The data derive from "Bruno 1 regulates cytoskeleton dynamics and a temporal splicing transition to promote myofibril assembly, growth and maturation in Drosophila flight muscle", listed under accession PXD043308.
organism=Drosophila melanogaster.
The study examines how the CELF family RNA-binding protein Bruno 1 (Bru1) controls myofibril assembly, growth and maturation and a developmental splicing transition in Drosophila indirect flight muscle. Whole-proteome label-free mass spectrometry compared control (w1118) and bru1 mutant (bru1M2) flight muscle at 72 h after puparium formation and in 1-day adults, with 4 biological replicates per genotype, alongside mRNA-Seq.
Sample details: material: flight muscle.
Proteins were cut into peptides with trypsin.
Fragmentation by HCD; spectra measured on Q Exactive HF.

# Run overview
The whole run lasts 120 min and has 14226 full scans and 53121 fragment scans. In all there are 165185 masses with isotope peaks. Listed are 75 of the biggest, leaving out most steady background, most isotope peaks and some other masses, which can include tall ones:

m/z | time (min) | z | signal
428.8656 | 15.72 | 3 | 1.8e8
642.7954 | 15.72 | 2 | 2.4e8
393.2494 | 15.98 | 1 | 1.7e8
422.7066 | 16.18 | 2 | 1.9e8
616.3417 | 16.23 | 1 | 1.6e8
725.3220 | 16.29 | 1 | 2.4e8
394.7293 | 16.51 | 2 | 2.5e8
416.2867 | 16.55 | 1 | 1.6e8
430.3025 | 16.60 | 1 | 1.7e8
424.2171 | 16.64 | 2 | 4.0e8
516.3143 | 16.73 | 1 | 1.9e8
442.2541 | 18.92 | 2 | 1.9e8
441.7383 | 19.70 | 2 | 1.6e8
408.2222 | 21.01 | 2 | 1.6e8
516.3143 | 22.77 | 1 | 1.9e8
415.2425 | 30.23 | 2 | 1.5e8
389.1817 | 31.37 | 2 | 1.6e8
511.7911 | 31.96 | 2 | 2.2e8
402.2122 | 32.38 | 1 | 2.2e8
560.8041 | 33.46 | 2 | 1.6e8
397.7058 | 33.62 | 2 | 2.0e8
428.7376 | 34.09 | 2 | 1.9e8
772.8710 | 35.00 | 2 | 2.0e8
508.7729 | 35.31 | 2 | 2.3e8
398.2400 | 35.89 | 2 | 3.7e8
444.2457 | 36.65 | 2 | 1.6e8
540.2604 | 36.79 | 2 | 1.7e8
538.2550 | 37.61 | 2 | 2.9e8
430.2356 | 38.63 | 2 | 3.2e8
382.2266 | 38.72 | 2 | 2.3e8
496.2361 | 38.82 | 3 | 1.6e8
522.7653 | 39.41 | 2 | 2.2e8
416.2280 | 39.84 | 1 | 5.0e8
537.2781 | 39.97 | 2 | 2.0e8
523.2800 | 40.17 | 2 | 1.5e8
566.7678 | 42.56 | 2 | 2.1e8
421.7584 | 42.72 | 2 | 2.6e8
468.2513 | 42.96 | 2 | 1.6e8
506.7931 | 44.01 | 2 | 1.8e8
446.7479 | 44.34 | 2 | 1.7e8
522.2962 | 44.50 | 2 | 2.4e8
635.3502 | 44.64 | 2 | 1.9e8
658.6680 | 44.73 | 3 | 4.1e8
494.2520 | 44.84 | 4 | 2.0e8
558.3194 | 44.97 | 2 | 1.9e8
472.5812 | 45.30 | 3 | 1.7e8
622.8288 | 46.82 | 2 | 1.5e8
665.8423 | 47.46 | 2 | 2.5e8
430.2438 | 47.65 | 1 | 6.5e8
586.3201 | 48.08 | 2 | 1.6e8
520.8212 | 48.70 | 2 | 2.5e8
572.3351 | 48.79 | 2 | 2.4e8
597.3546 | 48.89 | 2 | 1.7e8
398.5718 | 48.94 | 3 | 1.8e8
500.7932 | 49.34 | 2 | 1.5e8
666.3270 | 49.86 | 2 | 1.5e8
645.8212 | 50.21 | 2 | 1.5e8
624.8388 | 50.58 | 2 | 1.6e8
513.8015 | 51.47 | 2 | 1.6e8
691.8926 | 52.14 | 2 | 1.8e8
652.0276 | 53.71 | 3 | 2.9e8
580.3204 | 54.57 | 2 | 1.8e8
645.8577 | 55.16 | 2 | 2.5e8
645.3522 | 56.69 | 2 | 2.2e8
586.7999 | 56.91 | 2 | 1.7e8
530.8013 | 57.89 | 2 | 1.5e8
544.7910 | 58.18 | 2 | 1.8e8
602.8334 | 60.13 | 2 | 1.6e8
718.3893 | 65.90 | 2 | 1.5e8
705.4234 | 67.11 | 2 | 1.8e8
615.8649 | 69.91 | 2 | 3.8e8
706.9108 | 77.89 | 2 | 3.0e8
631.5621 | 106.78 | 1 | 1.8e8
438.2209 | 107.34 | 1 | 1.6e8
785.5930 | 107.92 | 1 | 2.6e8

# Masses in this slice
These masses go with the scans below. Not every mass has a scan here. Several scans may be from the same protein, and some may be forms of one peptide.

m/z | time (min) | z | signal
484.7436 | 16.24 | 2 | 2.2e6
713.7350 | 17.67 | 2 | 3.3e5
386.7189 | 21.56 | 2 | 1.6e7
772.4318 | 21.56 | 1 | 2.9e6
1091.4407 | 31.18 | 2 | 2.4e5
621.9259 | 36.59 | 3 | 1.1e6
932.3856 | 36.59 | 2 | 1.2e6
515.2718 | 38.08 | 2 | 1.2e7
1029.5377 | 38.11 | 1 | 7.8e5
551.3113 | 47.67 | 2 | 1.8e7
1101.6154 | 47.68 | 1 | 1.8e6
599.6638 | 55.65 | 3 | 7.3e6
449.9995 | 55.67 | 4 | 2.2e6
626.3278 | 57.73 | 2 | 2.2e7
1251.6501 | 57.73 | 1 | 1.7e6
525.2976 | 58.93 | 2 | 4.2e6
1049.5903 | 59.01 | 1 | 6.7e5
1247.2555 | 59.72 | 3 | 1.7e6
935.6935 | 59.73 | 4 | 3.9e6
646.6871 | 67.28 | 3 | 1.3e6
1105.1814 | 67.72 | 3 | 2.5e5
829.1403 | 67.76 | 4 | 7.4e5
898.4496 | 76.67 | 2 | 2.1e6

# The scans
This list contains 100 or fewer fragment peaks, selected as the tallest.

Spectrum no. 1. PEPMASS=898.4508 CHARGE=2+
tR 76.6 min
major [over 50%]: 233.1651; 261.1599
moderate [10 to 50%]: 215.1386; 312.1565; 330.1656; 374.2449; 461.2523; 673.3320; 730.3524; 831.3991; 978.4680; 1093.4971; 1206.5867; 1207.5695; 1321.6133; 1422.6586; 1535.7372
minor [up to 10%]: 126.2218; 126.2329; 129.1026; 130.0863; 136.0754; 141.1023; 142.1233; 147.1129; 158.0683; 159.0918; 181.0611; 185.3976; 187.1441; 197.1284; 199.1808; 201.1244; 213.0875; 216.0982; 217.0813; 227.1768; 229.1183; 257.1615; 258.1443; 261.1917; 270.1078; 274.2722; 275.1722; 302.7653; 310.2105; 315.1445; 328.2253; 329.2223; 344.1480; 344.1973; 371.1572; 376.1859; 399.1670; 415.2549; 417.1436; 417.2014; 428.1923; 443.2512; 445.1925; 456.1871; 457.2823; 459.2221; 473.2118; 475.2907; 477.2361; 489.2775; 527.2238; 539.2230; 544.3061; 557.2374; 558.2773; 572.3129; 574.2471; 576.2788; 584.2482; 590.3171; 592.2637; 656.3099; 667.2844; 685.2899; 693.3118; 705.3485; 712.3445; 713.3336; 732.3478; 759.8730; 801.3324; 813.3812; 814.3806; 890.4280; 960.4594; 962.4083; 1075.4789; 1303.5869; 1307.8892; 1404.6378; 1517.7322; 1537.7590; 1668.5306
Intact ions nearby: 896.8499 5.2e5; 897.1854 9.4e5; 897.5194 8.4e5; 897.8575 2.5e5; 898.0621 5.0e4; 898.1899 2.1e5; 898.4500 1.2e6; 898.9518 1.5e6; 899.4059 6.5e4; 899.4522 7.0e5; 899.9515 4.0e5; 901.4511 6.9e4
Best hit: FLLTDLDFTGPDWQK
Match confidence: near certain
Source protein: Cellular repressor of E1A-stimulated genes CREG (CREG, O76804)
Ion assignments: 147.1129 -> y(1), 275.1722 -> y(2), 461.2523 -> y(3), 576.2788 -> y(4), 673.3320 -> y(5), 730.3524 -> y(6), 831.3991 -> y(7), 978.4680 -> y(8), 1093.4971 -> y(9), 1206.5867 -> y(10), 1321.6133 -> y(11), 1422.6586 -> y(12), 1535.7372 -> y(13), 261.1599 -> b(2), 374.2449 -> b(3), 475.2907 -> b(4), 590.3171 -> b(5), 129.1026 -> y(1)-H2O, 130.0863 -> y(1)-NH3, 257.1615 -> y(2)-H2O, 258.1443 -> y(2)-NH3, 656.3099 -> y(5)-NH3, 712.3445 -> y(6)-H2O, 713.3336 -> y(6)-NH3, 814.3806 -> y(7)-NH3, 960.4594 -> y(8)-H2O, 1075.4789 -> y(9)-H2O, 1303.5869 -> y(11)-H2O, 1404.6378 -> y(12)-H2O, 1517.7322 -> y(13)-H2O, 457.2823 -> b(4)-H2O, 572.3129 -> b(5)-H2O, 233.1651 -> a(2), 187.1441 -> internal LT-CO, 197.1284 -> internal LT-H2O, 199.1808 -> internal LL-CO, 201.1244 -> internal DL-CO, 213.0875 -> internal PD, 215.1386 -> internal LT, 217.0813 -> internal TD, 227.1768 -> internal LL, 229.1183 -> internal DL, 270.1078 -> internal GPD, 310.2105 -> internal LLT-H2O, 312.1565 -> internal LTD-H2O, 315.1445 -> internal WQ, 328.2253 -> internal LLT, 330.1656 -> internal LTD, 344.1480 -> internal DLD, 371.1572 -> internal TGPD, 376.1859 -> internal LDF, 399.1670 -> internal PDW, 443.2512 -> internal LLTD, 445.1925 -> internal TDLD, 456.1871 -> internal GPDW, 477.2361 -> internal LDFT, 527.2238 -> internal PDWQ, 159.0918 -> Imm-W

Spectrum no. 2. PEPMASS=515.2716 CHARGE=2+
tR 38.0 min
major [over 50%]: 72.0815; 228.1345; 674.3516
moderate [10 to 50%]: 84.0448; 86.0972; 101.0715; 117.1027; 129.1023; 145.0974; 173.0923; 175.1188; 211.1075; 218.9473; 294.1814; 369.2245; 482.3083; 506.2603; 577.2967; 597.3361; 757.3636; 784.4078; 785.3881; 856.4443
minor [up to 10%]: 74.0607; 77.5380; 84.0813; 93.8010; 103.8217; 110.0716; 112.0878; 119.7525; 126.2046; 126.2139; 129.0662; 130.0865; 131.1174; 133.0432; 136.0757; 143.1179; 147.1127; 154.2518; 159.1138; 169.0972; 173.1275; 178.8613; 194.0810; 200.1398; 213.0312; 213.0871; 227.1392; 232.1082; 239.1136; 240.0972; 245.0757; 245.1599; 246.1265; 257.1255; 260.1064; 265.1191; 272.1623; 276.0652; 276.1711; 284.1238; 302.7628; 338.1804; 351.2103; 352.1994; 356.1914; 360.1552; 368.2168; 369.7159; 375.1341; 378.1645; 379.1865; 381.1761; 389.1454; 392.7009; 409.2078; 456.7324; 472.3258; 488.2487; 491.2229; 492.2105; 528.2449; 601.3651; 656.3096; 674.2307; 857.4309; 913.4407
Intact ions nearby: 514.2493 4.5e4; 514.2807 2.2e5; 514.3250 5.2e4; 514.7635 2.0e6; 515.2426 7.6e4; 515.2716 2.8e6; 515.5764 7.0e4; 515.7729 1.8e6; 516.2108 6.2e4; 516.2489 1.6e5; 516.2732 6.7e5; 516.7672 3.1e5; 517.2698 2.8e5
Best hit: VQQPAPDFK
Match confidence: near certain
Source protein: Thioredoxin-dependent peroxide reductase, mitochondrial (Prx3, Q9VEJ0)
Ion assignments: 147.1127 -> y(1), 294.1814 -> y(2), 409.2078 -> y(3), 506.2603 -> y(4), 577.2967 -> y(5), 674.3516 -> y(6), 228.1345 -> b(2), 356.1914 -> b(3), 129.1023 -> y(1)-H2O, 130.0865 -> y(1)-NH3, 276.1711 -> y(2)-H2O, 488.2487 -> y(4)-H2O, 785.3881 -> y(7)-NH3, 392.7009 -> y(7)-H2O++, 913.4407 -> y(8)-NH3, 456.7324 -> y(8)-H2O++, 211.1075 -> b(2)-NH3, 338.1804 -> b(3)-H2O, 200.1398 -> a(2), 169.0972 -> internal PA, 213.0871 -> internal PD, 257.1255 -> internal QQ, 284.1238 -> internal APD, 360.1552 -> internal PDF, 381.1761 -> internal PAPD, 528.2449 -> internal PAPDF, 72.0815 -> Imm-V, 84.0448 -> Imm-Q-NH3, 84.0813 -> Imm-K-NH3, 101.0715 -> Imm-Q
Apparently also in the isolation window: TAVC[+57.0215]DIPPR [z=2] - 173.0923 -> b(2), 175.1188 -> y(1), 272.1623 -> b(3), 369.2245 -> y(3), 482.3083 -> y(4), 597.3361 -> y(5), 757.3636 -> y(6)

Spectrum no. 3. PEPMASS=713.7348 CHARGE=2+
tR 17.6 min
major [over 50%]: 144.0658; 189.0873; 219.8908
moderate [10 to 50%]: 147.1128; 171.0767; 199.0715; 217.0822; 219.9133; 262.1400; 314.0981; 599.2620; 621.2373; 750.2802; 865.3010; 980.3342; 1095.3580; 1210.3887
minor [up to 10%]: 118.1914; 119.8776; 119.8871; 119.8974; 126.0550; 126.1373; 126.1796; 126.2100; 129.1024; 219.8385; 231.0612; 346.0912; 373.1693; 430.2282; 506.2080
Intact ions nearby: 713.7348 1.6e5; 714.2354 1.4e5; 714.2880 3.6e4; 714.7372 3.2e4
Best hit: DTDDDDEDDEDK
Match confidence: near certain
Source protein: Hulk, isoform M (hlk, A0A0B4K7H1)
Ion assignments: 147.1128 -> y(1), 262.1400 -> y(2), 506.2080 -> y(4), 621.2373 -> y(5), 750.2802 -> y(6), 865.3010 -> y(7), 980.3342 -> y(8), 1095.3580 -> y(9), 1210.3887 -> y(10), 217.0822 -> b(2), 129.1024 -> y(1)-H2O, 373.1693 -> y(3)-H2O, 199.0715 -> b(2)-H2O, 314.0981 -> b(3)-H2O, 189.0873 -> a(2), 231.0612 -> internal DD, 346.0912 -> internal DDD

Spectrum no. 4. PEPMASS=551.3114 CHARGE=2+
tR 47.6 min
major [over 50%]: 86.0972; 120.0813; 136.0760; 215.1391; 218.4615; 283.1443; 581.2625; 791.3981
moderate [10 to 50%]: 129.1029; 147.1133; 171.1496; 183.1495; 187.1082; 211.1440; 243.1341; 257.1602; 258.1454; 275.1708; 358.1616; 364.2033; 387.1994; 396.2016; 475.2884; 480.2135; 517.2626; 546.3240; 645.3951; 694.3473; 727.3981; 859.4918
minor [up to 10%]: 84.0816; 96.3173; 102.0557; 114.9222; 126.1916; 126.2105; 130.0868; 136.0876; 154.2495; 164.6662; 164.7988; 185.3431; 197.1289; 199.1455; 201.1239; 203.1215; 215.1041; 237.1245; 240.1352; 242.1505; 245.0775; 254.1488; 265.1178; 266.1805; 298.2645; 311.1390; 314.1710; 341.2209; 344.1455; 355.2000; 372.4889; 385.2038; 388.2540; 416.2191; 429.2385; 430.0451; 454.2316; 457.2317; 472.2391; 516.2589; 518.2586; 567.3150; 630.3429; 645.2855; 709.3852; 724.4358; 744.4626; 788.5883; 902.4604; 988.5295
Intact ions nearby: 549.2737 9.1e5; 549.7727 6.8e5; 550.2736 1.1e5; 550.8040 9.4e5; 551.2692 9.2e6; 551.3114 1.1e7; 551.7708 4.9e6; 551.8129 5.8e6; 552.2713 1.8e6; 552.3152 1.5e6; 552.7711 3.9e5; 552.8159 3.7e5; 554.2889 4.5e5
Best hit: LEDVVASIQK
Match confidence: near certain
Source protein: Isocitric dehydrogenase subunit beta (Idh3b, Q9VD58)
Ion assignments: 147.1133 -> y(1), 275.1708 -> y(2), 388.2540 -> y(3), 475.2884 -> y(4), 546.3240 -> y(5), 645.3951 -> y(6), 744.4626 -> y(7), 859.4918 -> y(8), 988.5295 -> y(9), 243.1341 -> b(2), 358.1616 -> b(3), 457.2317 -> b(4), 129.1029 -> y(1)-H2O, 130.0868 -> y(1)-NH3, 257.1602 -> y(2)-H2O, 258.1454 -> y(2)-NH3, 215.1391 -> a(2), 429.2385 -> a(4), 314.1710 -> internal DVV, 344.1455 -> internal EDV, 84.0816 -> Imm-K-NH3, 86.0972 -> Imm-L/I, 102.0557 -> Imm-E
Apparently also in the isolation window: FYPLTGM[+15.9949]EK [z=2] - 311.1390 -> b(2), 480.2135 -> y(4), 581.2625 -> y(5), 694.3473 -> y(6), 791.3981 -> y(7)

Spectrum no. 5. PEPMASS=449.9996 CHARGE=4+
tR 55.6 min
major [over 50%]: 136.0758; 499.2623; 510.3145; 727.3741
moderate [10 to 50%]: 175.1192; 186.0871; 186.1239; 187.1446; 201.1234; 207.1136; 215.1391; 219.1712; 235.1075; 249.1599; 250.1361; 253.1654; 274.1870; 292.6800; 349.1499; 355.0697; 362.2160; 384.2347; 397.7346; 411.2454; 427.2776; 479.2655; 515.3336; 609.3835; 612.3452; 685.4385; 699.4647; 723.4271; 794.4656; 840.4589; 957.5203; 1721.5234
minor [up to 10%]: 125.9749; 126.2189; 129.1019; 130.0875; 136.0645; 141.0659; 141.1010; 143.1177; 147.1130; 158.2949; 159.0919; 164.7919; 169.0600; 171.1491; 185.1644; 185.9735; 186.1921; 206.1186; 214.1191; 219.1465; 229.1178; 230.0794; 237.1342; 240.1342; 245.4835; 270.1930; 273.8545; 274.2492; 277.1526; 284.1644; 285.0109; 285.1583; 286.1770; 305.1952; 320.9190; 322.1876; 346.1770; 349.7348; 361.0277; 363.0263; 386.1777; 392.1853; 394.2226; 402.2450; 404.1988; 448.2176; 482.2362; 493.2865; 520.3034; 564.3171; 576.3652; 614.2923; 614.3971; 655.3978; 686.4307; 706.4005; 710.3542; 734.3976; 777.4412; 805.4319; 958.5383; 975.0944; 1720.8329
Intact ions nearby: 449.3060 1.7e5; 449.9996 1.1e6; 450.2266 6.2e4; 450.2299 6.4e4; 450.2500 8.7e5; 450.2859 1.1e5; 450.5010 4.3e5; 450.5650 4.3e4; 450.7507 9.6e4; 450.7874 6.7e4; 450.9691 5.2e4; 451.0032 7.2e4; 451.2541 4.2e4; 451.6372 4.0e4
Best hit: LRNDLDLYANVVHVR
Match confidence: near certain
Source protein: Isocitric dehydrogenase subunit beta (Idh3b, Q9VD58)
Ion assignments: 175.1192 -> y(1), 274.1870 -> y(2), 411.2454 -> y(3), 510.3145 -> y(4), 609.3835 -> y(5), 305.1952 -> y(5)++, 723.4271 -> y(6), 362.2160 -> y(6)++, 794.4656 -> y(7), 397.7346 -> y(7)++, 957.5203 -> y(8), 479.2655 -> y(8)++, 270.1930 -> b(2), 384.2347 -> b(3), 499.2623 -> b(4), 250.1361 -> b(4)++, 612.3452 -> b(5), 727.3741 -> b(6), 840.4589 -> b(7), 394.2226 -> y(3)-NH3, 493.2865 -> y(4)-NH3, 706.4005 -> y(6)-NH3, 777.4412 -> y(7)-NH3, 253.1654 -> b(2)-NH3, 482.2362 -> b(4)-NH3, 710.3542 -> b(6)-NH3, 186.0871 -> internal AN, 186.1239 -> internal NV-CO, 201.1234 -> internal DL-CO, 207.1136 -> internal YA-CO, 214.1191 -> internal NV, 229.1178 -> internal DL, 230.0794 -> internal ND, 235.1075 -> internal YA, 237.1342 -> internal VH, 249.1599 -> internal LY-CO, 277.1526 -> internal LY, 285.1583 -> internal ANV, 349.1499 -> internal YAN, 386.1777 -> internal RND, 448.2176 -> internal YANV, 136.0758 -> Imm-Y

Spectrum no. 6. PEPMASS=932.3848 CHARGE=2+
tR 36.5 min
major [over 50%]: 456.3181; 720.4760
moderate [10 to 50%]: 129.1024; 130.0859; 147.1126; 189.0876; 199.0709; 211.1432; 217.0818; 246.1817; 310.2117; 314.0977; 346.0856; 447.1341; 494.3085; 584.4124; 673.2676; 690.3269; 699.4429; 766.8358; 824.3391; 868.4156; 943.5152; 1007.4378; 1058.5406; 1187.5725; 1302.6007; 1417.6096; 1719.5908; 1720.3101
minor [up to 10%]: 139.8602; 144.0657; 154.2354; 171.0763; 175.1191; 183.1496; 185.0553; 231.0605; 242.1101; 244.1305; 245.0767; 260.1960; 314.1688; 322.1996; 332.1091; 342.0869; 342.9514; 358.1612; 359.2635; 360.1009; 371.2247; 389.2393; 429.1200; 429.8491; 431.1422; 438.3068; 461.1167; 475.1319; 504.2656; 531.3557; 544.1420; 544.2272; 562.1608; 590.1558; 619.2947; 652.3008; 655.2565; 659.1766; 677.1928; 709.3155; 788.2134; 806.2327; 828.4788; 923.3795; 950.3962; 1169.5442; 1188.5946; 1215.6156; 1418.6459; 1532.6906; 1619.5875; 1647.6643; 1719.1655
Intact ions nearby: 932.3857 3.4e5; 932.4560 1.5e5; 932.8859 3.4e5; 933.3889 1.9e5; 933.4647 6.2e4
Against scan 3, this peptide measures about 437.30 Da heavier. Recurring here: scan 3's b(2) and y(1). Shifted by that mass: that scan's y(2) to 699.4429 (y(6) here), y(4) to 943.5152 (y(8) here), y(5) to 1058.5406 (y(9) here), y(6) to 1187.5725 (y(10) here), y(7) to 1302.6007 (y(11) here).
Best hit: DTDDDDEDDEDKPLVK
Match confidence: near certain
Source protein: Hulk, isoform M (hlk, A0A0B4K7H1)
Ion assignments: 147.1126 -> y(1), 246.1817 -> y(2), 359.2635 -> y(3), 456.3181 -> y(4), 584.4124 -> y(5), 699.4429 -> y(6), 828.4788 -> y(7), 943.5152 -> y(8), 1058.5406 -> y(9), 1187.5725 -> y(10), 1302.6007 -> y(11), 1417.6096 -> y(12), 709.3155 -> y(12)++, 766.8358 -> y(13)++, 1647.6643 -> y(14), 824.3391 -> y(14)++, 217.0818 -> b(2), 332.1091 -> b(3), 447.1341 -> b(4), 562.1608 -> b(5), 677.1928 -> b(6), 806.2327 -> b(7), 129.1024 -> y(1)-H2O, 130.0859 -> y(1)-NH3, 438.3068 -> y(4)-H2O, 199.0709 -> b(2)-H2O, 314.0977 -> b(3)-H2O, 429.1200 -> b(4)-H2O, 544.1420 -> b(5)-H2O, 659.1766 -> b(6)-H2O, 788.2134 -> b(7)-H2O, 189.0876 -> a(2), 923.3795 -> prec-H2O++, 183.1496 -> internal PL-CO, 211.1432 -> internal PL, 231.0605 -> internal DD, 244.1305 -> internal DK, 245.0767 -> internal DE, 310.2117 -> internal PLV, 346.0856 -> internal DDD, 360.1009 -> internal DDE, 461.1167 -> internal DDDD, 475.1319 -> internal DDDE

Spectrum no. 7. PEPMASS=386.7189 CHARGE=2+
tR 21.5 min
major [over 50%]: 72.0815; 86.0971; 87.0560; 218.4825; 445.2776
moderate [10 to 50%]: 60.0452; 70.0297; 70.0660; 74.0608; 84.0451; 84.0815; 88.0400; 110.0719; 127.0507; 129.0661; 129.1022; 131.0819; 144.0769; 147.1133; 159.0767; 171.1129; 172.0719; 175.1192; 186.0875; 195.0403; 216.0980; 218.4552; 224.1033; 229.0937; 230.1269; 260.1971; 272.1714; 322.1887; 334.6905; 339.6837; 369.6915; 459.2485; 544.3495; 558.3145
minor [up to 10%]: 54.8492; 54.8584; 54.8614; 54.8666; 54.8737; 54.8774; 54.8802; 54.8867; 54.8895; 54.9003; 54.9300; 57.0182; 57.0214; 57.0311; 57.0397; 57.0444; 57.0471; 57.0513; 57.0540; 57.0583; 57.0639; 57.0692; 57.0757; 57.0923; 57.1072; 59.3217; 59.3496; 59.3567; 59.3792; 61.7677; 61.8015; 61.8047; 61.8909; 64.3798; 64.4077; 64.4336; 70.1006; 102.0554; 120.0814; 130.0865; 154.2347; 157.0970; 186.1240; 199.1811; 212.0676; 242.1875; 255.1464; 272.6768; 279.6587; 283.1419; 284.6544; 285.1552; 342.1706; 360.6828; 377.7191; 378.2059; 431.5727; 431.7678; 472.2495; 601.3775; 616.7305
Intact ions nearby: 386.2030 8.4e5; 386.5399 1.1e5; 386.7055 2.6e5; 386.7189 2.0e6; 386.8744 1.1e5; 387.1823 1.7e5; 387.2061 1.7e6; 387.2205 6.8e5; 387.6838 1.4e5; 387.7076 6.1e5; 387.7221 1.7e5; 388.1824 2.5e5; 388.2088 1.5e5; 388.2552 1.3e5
Best hit: NGGVGQLK
Match confidence: very likely
Source protein: Thioredoxin-dependent peroxide reductase, mitochondrial (Prx3, Q9VEJ0)
Ion assignments: 147.1133 -> y(1), 260.1971 -> y(2), 445.2776 -> y(4), 544.3495 -> y(5), 272.6768 -> y(5)++, 172.0719 -> b(2), 229.0937 -> b(3), 129.1022 -> y(1)-H2O, 130.0865 -> y(1)-NH3, 242.1875 -> y(2)-H2O, 212.0676 -> b(3)-NH3, 87.0560 -> a(1), 144.0769 -> a(2), 377.7191 -> prec-H2O++, 378.2059 -> prec-NH3++, 285.1552 -> internal VGQ, 72.0815 -> Imm-V, 84.0451 -> Imm-Q-NH3, 84.0815 -> Imm-K-NH3, 86.0971 -> Imm-L/I

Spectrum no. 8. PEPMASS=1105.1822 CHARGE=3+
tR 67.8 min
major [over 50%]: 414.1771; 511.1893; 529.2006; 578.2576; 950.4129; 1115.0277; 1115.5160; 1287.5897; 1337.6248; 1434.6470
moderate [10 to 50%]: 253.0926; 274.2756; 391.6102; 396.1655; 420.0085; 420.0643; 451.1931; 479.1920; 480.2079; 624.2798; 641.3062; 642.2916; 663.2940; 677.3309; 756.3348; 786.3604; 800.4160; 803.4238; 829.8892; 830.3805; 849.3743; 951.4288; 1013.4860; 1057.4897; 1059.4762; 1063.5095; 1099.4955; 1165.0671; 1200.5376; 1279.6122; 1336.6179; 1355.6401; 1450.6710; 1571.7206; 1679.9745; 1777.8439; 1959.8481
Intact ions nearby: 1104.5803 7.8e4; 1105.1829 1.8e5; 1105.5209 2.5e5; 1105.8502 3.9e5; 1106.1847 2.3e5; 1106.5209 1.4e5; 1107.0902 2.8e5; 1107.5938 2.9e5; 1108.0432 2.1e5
Best hit: EFHDINTEVLGVSVDSHFSHLTWC[+57.0215]NVDR
Match confidence: near certain
Source protein: Thioredoxin-dependent peroxide reductase, mitochondrial (Prx3, Q9VEJ0)
Ion assignments: 663.2940 -> y(5), 849.3743 -> y(6), 950.4129 -> y(7), 1063.5095 -> y(8), 1200.5376 -> y(9), 1287.5897 -> y(10), 1434.6470 -> y(11), 1571.7206 -> y(12), 786.3604 -> y(12)++, 829.8892 -> y(13)++, 1959.8481 -> y(16), 1115.0277 -> y(19)++, 1279.6122 -> y(22)++, 1336.6179 -> y(23)++, 1450.6710 -> y(25)++, 414.1771 -> b(3), 529.2006 -> b(4), 642.2916 -> b(5), 756.3348 -> b(6), 1057.4897 -> b(19)++, 396.1655 -> b(3)-H2O, 511.1893 -> b(4)-H2O, 624.2798 -> b(5)-H2O, 1337.6248 -> b(12)-NH3, 1099.4955 -> prec-NH3+++, 253.0926 -> internal HD

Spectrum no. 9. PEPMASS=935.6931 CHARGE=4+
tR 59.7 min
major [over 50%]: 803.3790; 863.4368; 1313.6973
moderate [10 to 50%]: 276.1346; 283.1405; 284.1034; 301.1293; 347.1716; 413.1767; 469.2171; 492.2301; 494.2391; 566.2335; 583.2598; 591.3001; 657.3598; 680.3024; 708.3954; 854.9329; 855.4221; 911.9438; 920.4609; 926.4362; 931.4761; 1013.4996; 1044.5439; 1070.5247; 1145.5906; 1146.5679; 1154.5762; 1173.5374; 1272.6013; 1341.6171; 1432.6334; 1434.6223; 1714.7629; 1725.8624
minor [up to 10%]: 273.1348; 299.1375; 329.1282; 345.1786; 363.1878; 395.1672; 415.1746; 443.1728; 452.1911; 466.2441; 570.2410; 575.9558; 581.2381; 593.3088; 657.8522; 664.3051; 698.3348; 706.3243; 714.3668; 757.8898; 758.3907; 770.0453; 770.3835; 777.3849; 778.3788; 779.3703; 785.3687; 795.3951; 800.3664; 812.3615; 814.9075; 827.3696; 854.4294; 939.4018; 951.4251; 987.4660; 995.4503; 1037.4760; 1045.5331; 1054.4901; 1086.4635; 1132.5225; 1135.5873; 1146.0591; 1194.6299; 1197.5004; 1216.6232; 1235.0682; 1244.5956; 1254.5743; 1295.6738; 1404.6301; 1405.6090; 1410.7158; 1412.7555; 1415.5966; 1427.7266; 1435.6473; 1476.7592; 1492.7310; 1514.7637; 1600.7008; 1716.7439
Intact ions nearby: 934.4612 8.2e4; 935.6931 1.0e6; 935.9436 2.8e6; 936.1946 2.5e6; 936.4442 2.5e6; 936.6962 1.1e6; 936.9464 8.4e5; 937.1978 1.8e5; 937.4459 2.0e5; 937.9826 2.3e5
Best hit: AFQFVEQHGEVC[+57.0215]PANWNPNSNPATIKPDVEESK
Match confidence: near certain
Source protein: Thioredoxin-dependent peroxide reductase, mitochondrial (Prx3, Q9VEJ0)
Ion assignments: 363.1878 -> y(3), 492.2301 -> y(4), 591.3001 -> y(5), 706.3243 -> y(6), 803.3790 -> y(7), 931.4761 -> y(8), 466.2441 -> y(8)++, 1044.5439 -> y(9), 1145.5906 -> y(10), 1216.6232 -> y(11), 1313.6973 -> y(12), 657.3598 -> y(12)++, 1427.7266 -> y(13), 714.3668 -> y(13)++, 1514.7637 -> y(14), 757.8898 -> y(14)++, 814.9075 -> y(15)++, 1725.8624 -> y(16), 863.4368 -> y(16)++, 575.9558 -> y(16)+++, 920.4609 -> y(17)++, 1013.4996 -> y(18)++, 1070.5247 -> y(19)++, 1154.5762 -> y(21)++, 770.0453 -> y(21)+++, 347.1716 -> b(3), 494.2391 -> b(4), 593.3088 -> b(5), 987.4660 -> b(8), 1173.5374 -> b(10), 1272.6013 -> b(11), 1432.6334 -> b(12), 1600.7008 -> b(14), 1714.7629 -> b(15), 345.1786 -> y(3)-H2O, 785.3687 -> y(7)-H2O, 1295.6738 -> y(12)-H2O, 1410.7158 -> y(13)-NH3, 854.4294 -> y(16)-H2O++, 854.9329 -> y(16)-NH3++, 911.9438 -> y(17)-NH3++, 1146.0591 -> y(21)-NH3++, 1254.5743 -> b(11)-H2O, 1415.5966 -> b(12)-NH3, 1404.6301 -> a(12), 273.1348 -> internal NW-CO, 276.1346 -> internal FQ, 283.1405 -> internal PAN, 299.1375 -> internal PNS, 301.1293 -> internal NW, 329.1282 -> internal C[+57.0215]PA, 395.1672 -> internal EQH, 413.1767 -> internal NPNS, 415.1746 -> internal NWN, 443.1728 -> internal C[+57.0215]PAN, 452.1911 -> internal EQHG, 469.2171 -> internal PANW, 570.2410 -> internal PDVEE, 583.2598 -> internal PANWN, 758.3907 -> y(14)++ M+1, 770.3835 -> y(21)+++ M+1, 1146.5679 -> y(21)-NH3++ M+1

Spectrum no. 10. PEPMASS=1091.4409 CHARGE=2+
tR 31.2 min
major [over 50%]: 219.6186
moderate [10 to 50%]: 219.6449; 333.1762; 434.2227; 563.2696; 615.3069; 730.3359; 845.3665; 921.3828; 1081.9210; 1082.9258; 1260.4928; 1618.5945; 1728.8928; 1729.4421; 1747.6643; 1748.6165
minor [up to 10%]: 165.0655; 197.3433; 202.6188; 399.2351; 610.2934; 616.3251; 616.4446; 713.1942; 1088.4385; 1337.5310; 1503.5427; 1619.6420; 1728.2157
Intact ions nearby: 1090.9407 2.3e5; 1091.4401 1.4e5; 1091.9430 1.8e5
Best hit: RLETDDDENGDNEDETGEK isolated at M+1
Match confidence: near certain
Source protein: Hulk, isoform M (hlk, A0A0B4K7H1)
Ion assignments: 333.1762 -> y(3), 434.2227 -> y(4), 563.2696 -> y(5), 921.3828 -> y(8), 399.2351 -> b(3), 615.3069 -> b(5), 730.3359 -> b(6), 845.3665 -> b(7), 1088.4385 -> b(9), 1260.4928 -> b(11), 1618.5945 -> b(14), 1747.6643 -> b(15), 1081.9210 -> prec-H2O++

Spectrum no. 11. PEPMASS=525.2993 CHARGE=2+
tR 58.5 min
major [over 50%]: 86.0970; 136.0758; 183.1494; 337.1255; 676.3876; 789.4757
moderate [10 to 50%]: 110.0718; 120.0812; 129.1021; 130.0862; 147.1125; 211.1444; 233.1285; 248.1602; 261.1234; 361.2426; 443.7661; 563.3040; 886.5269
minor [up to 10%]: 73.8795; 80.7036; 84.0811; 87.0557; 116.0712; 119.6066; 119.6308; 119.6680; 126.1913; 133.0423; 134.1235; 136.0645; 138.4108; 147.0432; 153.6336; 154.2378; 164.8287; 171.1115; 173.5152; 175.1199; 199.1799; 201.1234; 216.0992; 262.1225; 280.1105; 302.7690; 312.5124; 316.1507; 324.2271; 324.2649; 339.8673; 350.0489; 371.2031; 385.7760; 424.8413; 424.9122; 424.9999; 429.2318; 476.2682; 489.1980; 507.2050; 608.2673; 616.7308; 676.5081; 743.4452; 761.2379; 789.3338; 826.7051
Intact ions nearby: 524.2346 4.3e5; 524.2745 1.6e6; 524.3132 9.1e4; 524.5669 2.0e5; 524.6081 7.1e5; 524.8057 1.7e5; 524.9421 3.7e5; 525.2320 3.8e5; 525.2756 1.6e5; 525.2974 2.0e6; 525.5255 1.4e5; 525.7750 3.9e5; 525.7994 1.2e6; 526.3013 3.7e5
Best hit: YPLLSDLTK
Match confidence: near certain
Source protein: Thioredoxin-dependent peroxide reductase, mitochondrial (Prx3, Q9VEJ0)
Ion assignments: 147.1125 -> y(1), 248.1602 -> y(2), 361.2426 -> y(3), 476.2682 -> y(4), 563.3040 -> y(5), 676.3876 -> y(6), 789.4757 -> y(7), 886.5269 -> y(8), 443.7661 -> y(8)++, 261.1234 -> b(2), 129.1021 -> y(1)-H2O, 130.0862 -> y(1)-NH3, 233.1285 -> a(2), 183.1494 -> internal PL-CO, 201.1234 -> internal LS, 211.1444 -> internal PL, 316.1507 -> internal LSD, 324.2271 -> internal PLL, 429.2318 -> internal LLSD, 84.0811 -> Imm-K-NH3, 86.0970 -> Imm-L/I, 136.0758 -> Imm-Y

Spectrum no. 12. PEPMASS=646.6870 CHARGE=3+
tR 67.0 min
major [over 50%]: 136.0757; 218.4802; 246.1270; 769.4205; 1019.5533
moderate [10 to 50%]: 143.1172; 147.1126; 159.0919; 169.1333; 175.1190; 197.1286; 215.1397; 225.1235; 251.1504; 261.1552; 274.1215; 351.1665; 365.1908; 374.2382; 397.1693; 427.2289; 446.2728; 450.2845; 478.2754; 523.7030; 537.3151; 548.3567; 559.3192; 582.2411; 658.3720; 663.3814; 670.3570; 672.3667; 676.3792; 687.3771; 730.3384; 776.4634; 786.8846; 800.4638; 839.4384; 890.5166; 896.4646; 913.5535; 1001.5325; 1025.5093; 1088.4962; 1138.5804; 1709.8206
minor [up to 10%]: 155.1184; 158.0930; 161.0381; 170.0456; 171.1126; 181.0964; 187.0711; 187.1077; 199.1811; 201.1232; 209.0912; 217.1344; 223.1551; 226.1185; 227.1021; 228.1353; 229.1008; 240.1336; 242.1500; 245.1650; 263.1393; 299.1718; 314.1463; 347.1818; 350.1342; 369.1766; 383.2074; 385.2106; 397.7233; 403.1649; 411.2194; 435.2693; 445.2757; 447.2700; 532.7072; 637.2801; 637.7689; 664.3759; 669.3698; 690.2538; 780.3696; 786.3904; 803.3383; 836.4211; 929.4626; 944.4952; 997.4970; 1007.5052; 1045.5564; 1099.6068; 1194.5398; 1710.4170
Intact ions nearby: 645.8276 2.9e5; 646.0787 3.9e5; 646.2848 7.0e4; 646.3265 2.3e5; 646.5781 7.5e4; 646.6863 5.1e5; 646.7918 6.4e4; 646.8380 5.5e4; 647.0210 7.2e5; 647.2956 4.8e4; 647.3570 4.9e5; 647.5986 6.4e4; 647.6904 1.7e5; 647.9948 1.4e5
Best hit: HINLPTYGEIIQNAINK
Match confidence: near certain
Source protein: Isocitric dehydrogenase subunit beta (Idh3b, Q9VD58)
Ion assignments: 147.1126 -> y(1), 261.1552 -> y(2), 374.2382 -> y(3), 445.2757 -> y(4), 559.3192 -> y(5), 687.3771 -> y(6), 800.4638 -> y(7), 913.5535 -> y(8), 1099.6068 -> y(10), 251.1504 -> b(2), 365.1908 -> b(3), 478.2754 -> b(4), 676.3792 -> b(6), 839.4384 -> b(7), 896.4646 -> b(8), 1025.5093 -> b(9), 1138.5804 -> b(10), 670.3570 -> y(6)-NH3, 347.1818 -> b(3)-H2O, 658.3720 -> b(6)-H2O, 411.2194 -> b(7)-H2O++, 1007.5052 -> b(9)-H2O, 223.1551 -> a(2), 450.2845 -> a(4), 299.1718 -> internal NAI, 314.1463 -> internal QNA, 350.1342 -> internal YGE, 427.2289 -> internal IQNA, 136.0757 -> Imm-Y

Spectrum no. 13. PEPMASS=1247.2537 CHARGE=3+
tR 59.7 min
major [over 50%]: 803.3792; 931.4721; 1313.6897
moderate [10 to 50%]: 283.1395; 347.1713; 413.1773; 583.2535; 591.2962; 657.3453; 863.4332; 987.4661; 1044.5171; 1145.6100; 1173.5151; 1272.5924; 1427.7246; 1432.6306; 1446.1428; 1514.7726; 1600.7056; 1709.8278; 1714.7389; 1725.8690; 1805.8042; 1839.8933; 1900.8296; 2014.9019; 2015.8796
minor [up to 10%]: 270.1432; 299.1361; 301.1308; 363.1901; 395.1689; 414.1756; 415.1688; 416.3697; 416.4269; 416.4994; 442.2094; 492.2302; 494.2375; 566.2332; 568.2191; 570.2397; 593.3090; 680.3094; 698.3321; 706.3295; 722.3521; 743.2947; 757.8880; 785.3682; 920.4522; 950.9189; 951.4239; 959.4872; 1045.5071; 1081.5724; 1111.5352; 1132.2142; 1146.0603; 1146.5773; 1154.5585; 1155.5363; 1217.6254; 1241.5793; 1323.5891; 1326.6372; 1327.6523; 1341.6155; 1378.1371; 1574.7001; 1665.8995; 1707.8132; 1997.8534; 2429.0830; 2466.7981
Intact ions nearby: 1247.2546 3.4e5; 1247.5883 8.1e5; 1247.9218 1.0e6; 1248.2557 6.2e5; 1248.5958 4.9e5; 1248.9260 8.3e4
Same neutral mass as scan 9, in a different charge state and at about the same time. Recurring here: scan 9's y(12)++, y(13), y(14), y(14)++, y(16), y(16)++, y(17)++ and y(21)++.
Best hit: AFQFVEQHGEVC[+57.0215]PANWNPNSNPATIKPDVEESK
Match confidence: near certain
Source protein: Thioredoxin-dependent peroxide reductase, mitochondrial (Prx3, Q9VEJ0)
Ion assignments: 363.1901 -> y(3), 492.2302 -> y(4), 591.2962 -> y(5), 706.3295 -> y(6), 803.3792 -> y(7), 931.4721 -> y(8), 1145.6100 -> y(10), 1313.6897 -> y(12), 657.3453 -> y(12)++, 1427.7246 -> y(13), 1514.7726 -> y(14), 757.8880 -> y(14)++, 1725.8690 -> y(16), 863.4332 -> y(16)++, 1839.8933 -> y(17), 920.4522 -> y(17)++, 1154.5585 -> y(21)++, 347.1713 -> b(3), 494.2375 -> b(4), 593.3090 -> b(5), 722.3521 -> b(6), 987.4661 -> b(8), 1173.5151 -> b(10), 1272.5924 -> b(11), 1432.6306 -> b(12), 1600.7056 -> b(14), 1714.7389 -> b(15), 1900.8296 -> b(16), 950.9189 -> b(16)++, 2014.9019 -> b(17), 785.3682 -> y(7)-H2O, 1146.0603 -> y(21)-NH3++, 1155.5363 -> b(10)-H2O, 1997.8534 -> b(17)-NH3, 1241.5793 -> prec-NH3+++, 270.1432 -> internal PAT, 283.1395 -> internal PAN, 299.1361 -> internal PNS, 301.1308 -> internal NW, 395.1689 -> internal EQH, 413.1773 -> internal NPNS, 415.1688 -> internal NWN, 570.2397 -> internal PDVEE, 680.3094 -> internal PANWNP, 951.4239 -> b(16)++ M+1

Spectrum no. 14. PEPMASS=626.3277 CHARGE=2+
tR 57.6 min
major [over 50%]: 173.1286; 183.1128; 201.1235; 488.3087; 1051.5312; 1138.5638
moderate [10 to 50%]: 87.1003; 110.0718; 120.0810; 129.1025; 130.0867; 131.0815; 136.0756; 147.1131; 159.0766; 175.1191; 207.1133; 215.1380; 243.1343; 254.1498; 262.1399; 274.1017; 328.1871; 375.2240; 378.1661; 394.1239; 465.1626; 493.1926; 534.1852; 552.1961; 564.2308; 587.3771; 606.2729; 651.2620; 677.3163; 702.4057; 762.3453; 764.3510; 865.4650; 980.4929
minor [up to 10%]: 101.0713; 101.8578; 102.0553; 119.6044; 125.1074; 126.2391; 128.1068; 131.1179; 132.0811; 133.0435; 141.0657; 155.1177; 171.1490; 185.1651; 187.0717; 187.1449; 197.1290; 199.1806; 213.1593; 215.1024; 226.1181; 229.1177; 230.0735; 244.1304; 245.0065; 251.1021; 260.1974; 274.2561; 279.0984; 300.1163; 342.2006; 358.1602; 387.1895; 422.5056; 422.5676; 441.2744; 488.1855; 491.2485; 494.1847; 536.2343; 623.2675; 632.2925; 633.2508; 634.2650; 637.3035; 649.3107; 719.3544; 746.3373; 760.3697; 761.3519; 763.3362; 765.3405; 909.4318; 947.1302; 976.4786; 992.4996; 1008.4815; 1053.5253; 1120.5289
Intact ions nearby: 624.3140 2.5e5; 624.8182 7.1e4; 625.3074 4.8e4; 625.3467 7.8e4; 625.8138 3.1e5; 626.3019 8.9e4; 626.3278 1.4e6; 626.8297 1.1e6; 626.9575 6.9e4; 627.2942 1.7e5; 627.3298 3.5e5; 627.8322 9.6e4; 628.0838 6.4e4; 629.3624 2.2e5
Best hit: ISADYDVLLDK
Match confidence: near certain
Source protein: Thioredoxin-dependent peroxide reductase, mitochondrial (Prx3, Q9VEJ0)
Ion assignments: 147.1131 -> y(1), 262.1399 -> y(2), 375.2240 -> y(3), 488.3087 -> y(4), 587.3771 -> y(5), 702.4057 -> y(6), 865.4650 -> y(7), 980.4929 -> y(8), 1051.5312 -> y(9), 1138.5638 -> y(10), 201.1235 -> b(2), 387.1895 -> b(4), 764.3510 -> b(7), 129.1025 -> y(1)-H2O, 130.0867 -> y(1)-NH3, 244.1304 -> y(2)-H2O, 183.1128 -> b(2)-H2O, 254.1498 -> b(3)-H2O, 746.3373 -> b(7)-H2O, 173.1286 -> a(2), 131.0815 -> internal SA-CO, 141.0657 -> internal SA-H2O, 159.0766 -> internal SA, 185.1651 -> internal VL-CO, 187.0717 -> internal AD, 213.1593 -> internal VL, 215.1024 -> internal DV, 229.1177 -> internal LD, 251.1021 -> internal DY-CO, 274.1017 -> internal SAD, 279.0984 -> internal DY, 328.1871 -> internal DVL, 342.2006 -> internal LLD, 378.1661 -> internal YDV, 394.1239 -> internal DYD, 441.2744 -> internal DVLL, 465.1626 -> internal ADYD, 491.2485 -> internal YDVL, 493.1926 -> internal DYDV, 136.0756 -> Imm-Y

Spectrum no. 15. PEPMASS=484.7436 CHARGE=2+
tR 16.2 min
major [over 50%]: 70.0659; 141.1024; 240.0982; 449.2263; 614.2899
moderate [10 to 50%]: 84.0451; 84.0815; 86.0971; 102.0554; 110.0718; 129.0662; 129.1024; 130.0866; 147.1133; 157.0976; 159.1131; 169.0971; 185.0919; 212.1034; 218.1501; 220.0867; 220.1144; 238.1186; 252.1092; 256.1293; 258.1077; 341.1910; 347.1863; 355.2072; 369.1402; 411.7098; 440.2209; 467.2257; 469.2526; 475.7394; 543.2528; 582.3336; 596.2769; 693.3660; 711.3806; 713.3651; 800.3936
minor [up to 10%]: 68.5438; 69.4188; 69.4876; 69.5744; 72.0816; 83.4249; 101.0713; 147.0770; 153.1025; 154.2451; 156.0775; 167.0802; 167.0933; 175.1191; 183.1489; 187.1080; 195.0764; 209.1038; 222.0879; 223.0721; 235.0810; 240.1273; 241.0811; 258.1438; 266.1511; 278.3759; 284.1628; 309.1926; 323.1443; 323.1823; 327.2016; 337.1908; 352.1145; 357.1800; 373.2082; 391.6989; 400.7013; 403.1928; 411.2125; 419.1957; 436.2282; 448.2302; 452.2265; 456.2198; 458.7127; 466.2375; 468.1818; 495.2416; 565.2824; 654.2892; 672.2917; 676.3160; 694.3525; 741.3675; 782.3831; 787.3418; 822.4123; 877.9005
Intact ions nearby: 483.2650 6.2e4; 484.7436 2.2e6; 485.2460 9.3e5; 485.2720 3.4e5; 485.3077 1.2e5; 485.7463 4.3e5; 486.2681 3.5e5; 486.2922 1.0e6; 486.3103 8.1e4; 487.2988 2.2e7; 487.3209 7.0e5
Best hit: EQELNHAK
Match confidence: near certain
Source protein: Cellular repressor of E1A-stimulated genes CREG (CREG, O76804)
Ion assignments: 147.1133 -> y(1), 218.1501 -> y(2), 355.2072 -> y(3), 469.2526 -> y(4), 582.3336 -> y(5), 711.3806 -> y(6), 258.1077 -> b(2), 614.2899 -> b(5), 129.1024 -> y(1)-H2O, 130.0866 -> y(1)-NH3, 452.2265 -> y(4)-NH3, 693.3660 -> y(6)-H2O, 694.3525 -> y(6)-NH3, 347.1863 -> y(6)-H2O++, 822.4123 -> y(7)-NH3, 411.2125 -> y(7)-H2O++, 411.7098 -> y(7)-NH3++, 240.0982 -> b(2)-H2O, 241.0811 -> b(2)-NH3, 369.1402 -> b(3)-H2O, 596.2769 -> b(5)-H2O, 102.0554 -> a(1), 475.7394 -> prec-H2O++, 323.1443 -> internal NHA, 357.1800 -> internal ELN, 436.2282 -> internal LNHA, 84.0451 -> Imm-E-H2O, 84.0815 -> Imm-K-NH3, 86.0971 -> Imm-L/I, 101.0713 -> Imm-Q, 110.0718 -> Imm-H

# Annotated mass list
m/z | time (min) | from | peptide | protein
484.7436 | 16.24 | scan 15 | EQELNHAK | CREG
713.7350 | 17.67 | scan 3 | DTDDDDEDDEDK | hlk
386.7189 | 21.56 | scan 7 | NGGVGQLK | Prx3
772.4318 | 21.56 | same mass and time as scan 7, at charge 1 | NGGVGQLK | Prx3
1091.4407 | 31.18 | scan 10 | RLETDDDENGDNEDETGEK isolated at M+1 | hlk
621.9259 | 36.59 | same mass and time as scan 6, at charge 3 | DTDDDDEDDEDKPLVK | hlk
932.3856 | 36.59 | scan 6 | DTDDDDEDDEDKPLVK | hlk
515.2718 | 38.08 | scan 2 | VQQPAPDFK | Prx3
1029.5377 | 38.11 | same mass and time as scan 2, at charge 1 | VQQPAPDFK | Prx3
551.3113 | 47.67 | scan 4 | LEDVVASIQK | Idh3b
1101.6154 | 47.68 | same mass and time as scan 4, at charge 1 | LEDVVASIQK | Idh3b
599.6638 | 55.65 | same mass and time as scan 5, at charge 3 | LRNDLDLYANVVHVR | Idh3b
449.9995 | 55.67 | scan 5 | LRNDLDLYANVVHVR | Idh3b
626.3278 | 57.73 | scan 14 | ISADYDVLLDK | Prx3
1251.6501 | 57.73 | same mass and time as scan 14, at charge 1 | ISADYDVLLDK | Prx3
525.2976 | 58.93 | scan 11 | YPLLSDLTK | Prx3
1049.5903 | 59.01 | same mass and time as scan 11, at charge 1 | YPLLSDLTK | Prx3
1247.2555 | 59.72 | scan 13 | AFQFVEQHGEVC[+57.0215]PANWNPNSNPATIKPDVEESK | Prx3
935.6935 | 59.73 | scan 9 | AFQFVEQHGEVC[+57.0215]PANWNPNSNPATIKPDVEESK | Prx3
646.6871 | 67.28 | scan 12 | HINLPTYGEIIQNAINK | Idh3b
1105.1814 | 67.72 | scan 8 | EFHDINTEVLGVSVDSHFSHLTWC[+57.0215]NVDR | Prx3
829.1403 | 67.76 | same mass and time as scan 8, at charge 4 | EFHDINTEVLGVSVDSHFSHLTWC[+57.0215]NVDR | Prx3
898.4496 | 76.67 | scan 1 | FLLTDLDFTGPDWQK | CREG

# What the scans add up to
- Scans 1 and 15: 2 peptides of Cellular repressor of E1A-stimulated genes CREG (CREG, O76804). These scans cover residues 39-46 and 95-109 of its 211 residues.
- Scans 2, 7, 8, 9, 11, 13 and 14: 6 peptides of Thioredoxin-dependent peroxide reductase, mitochondrial (Prx3, Q9VEJ0). These scans cover residues 42-50, 98-125, 127-143, 145-155 and 195-227 of its 234 residues.
- Scans 3, 6 and 10: 3 peptides of Hulk, isoform M (hlk, A0A0B4K7H1). These scans cover residues 728-746 and 1113-1128 of its 1193 residues.
- Scans 4, 5 and 12: 3 peptides of Isocitric dehydrogenase subunit beta (Idh3b, Q9VD58). These scans cover residues 85-94, 121-135 and 324-340 of its 370 residues.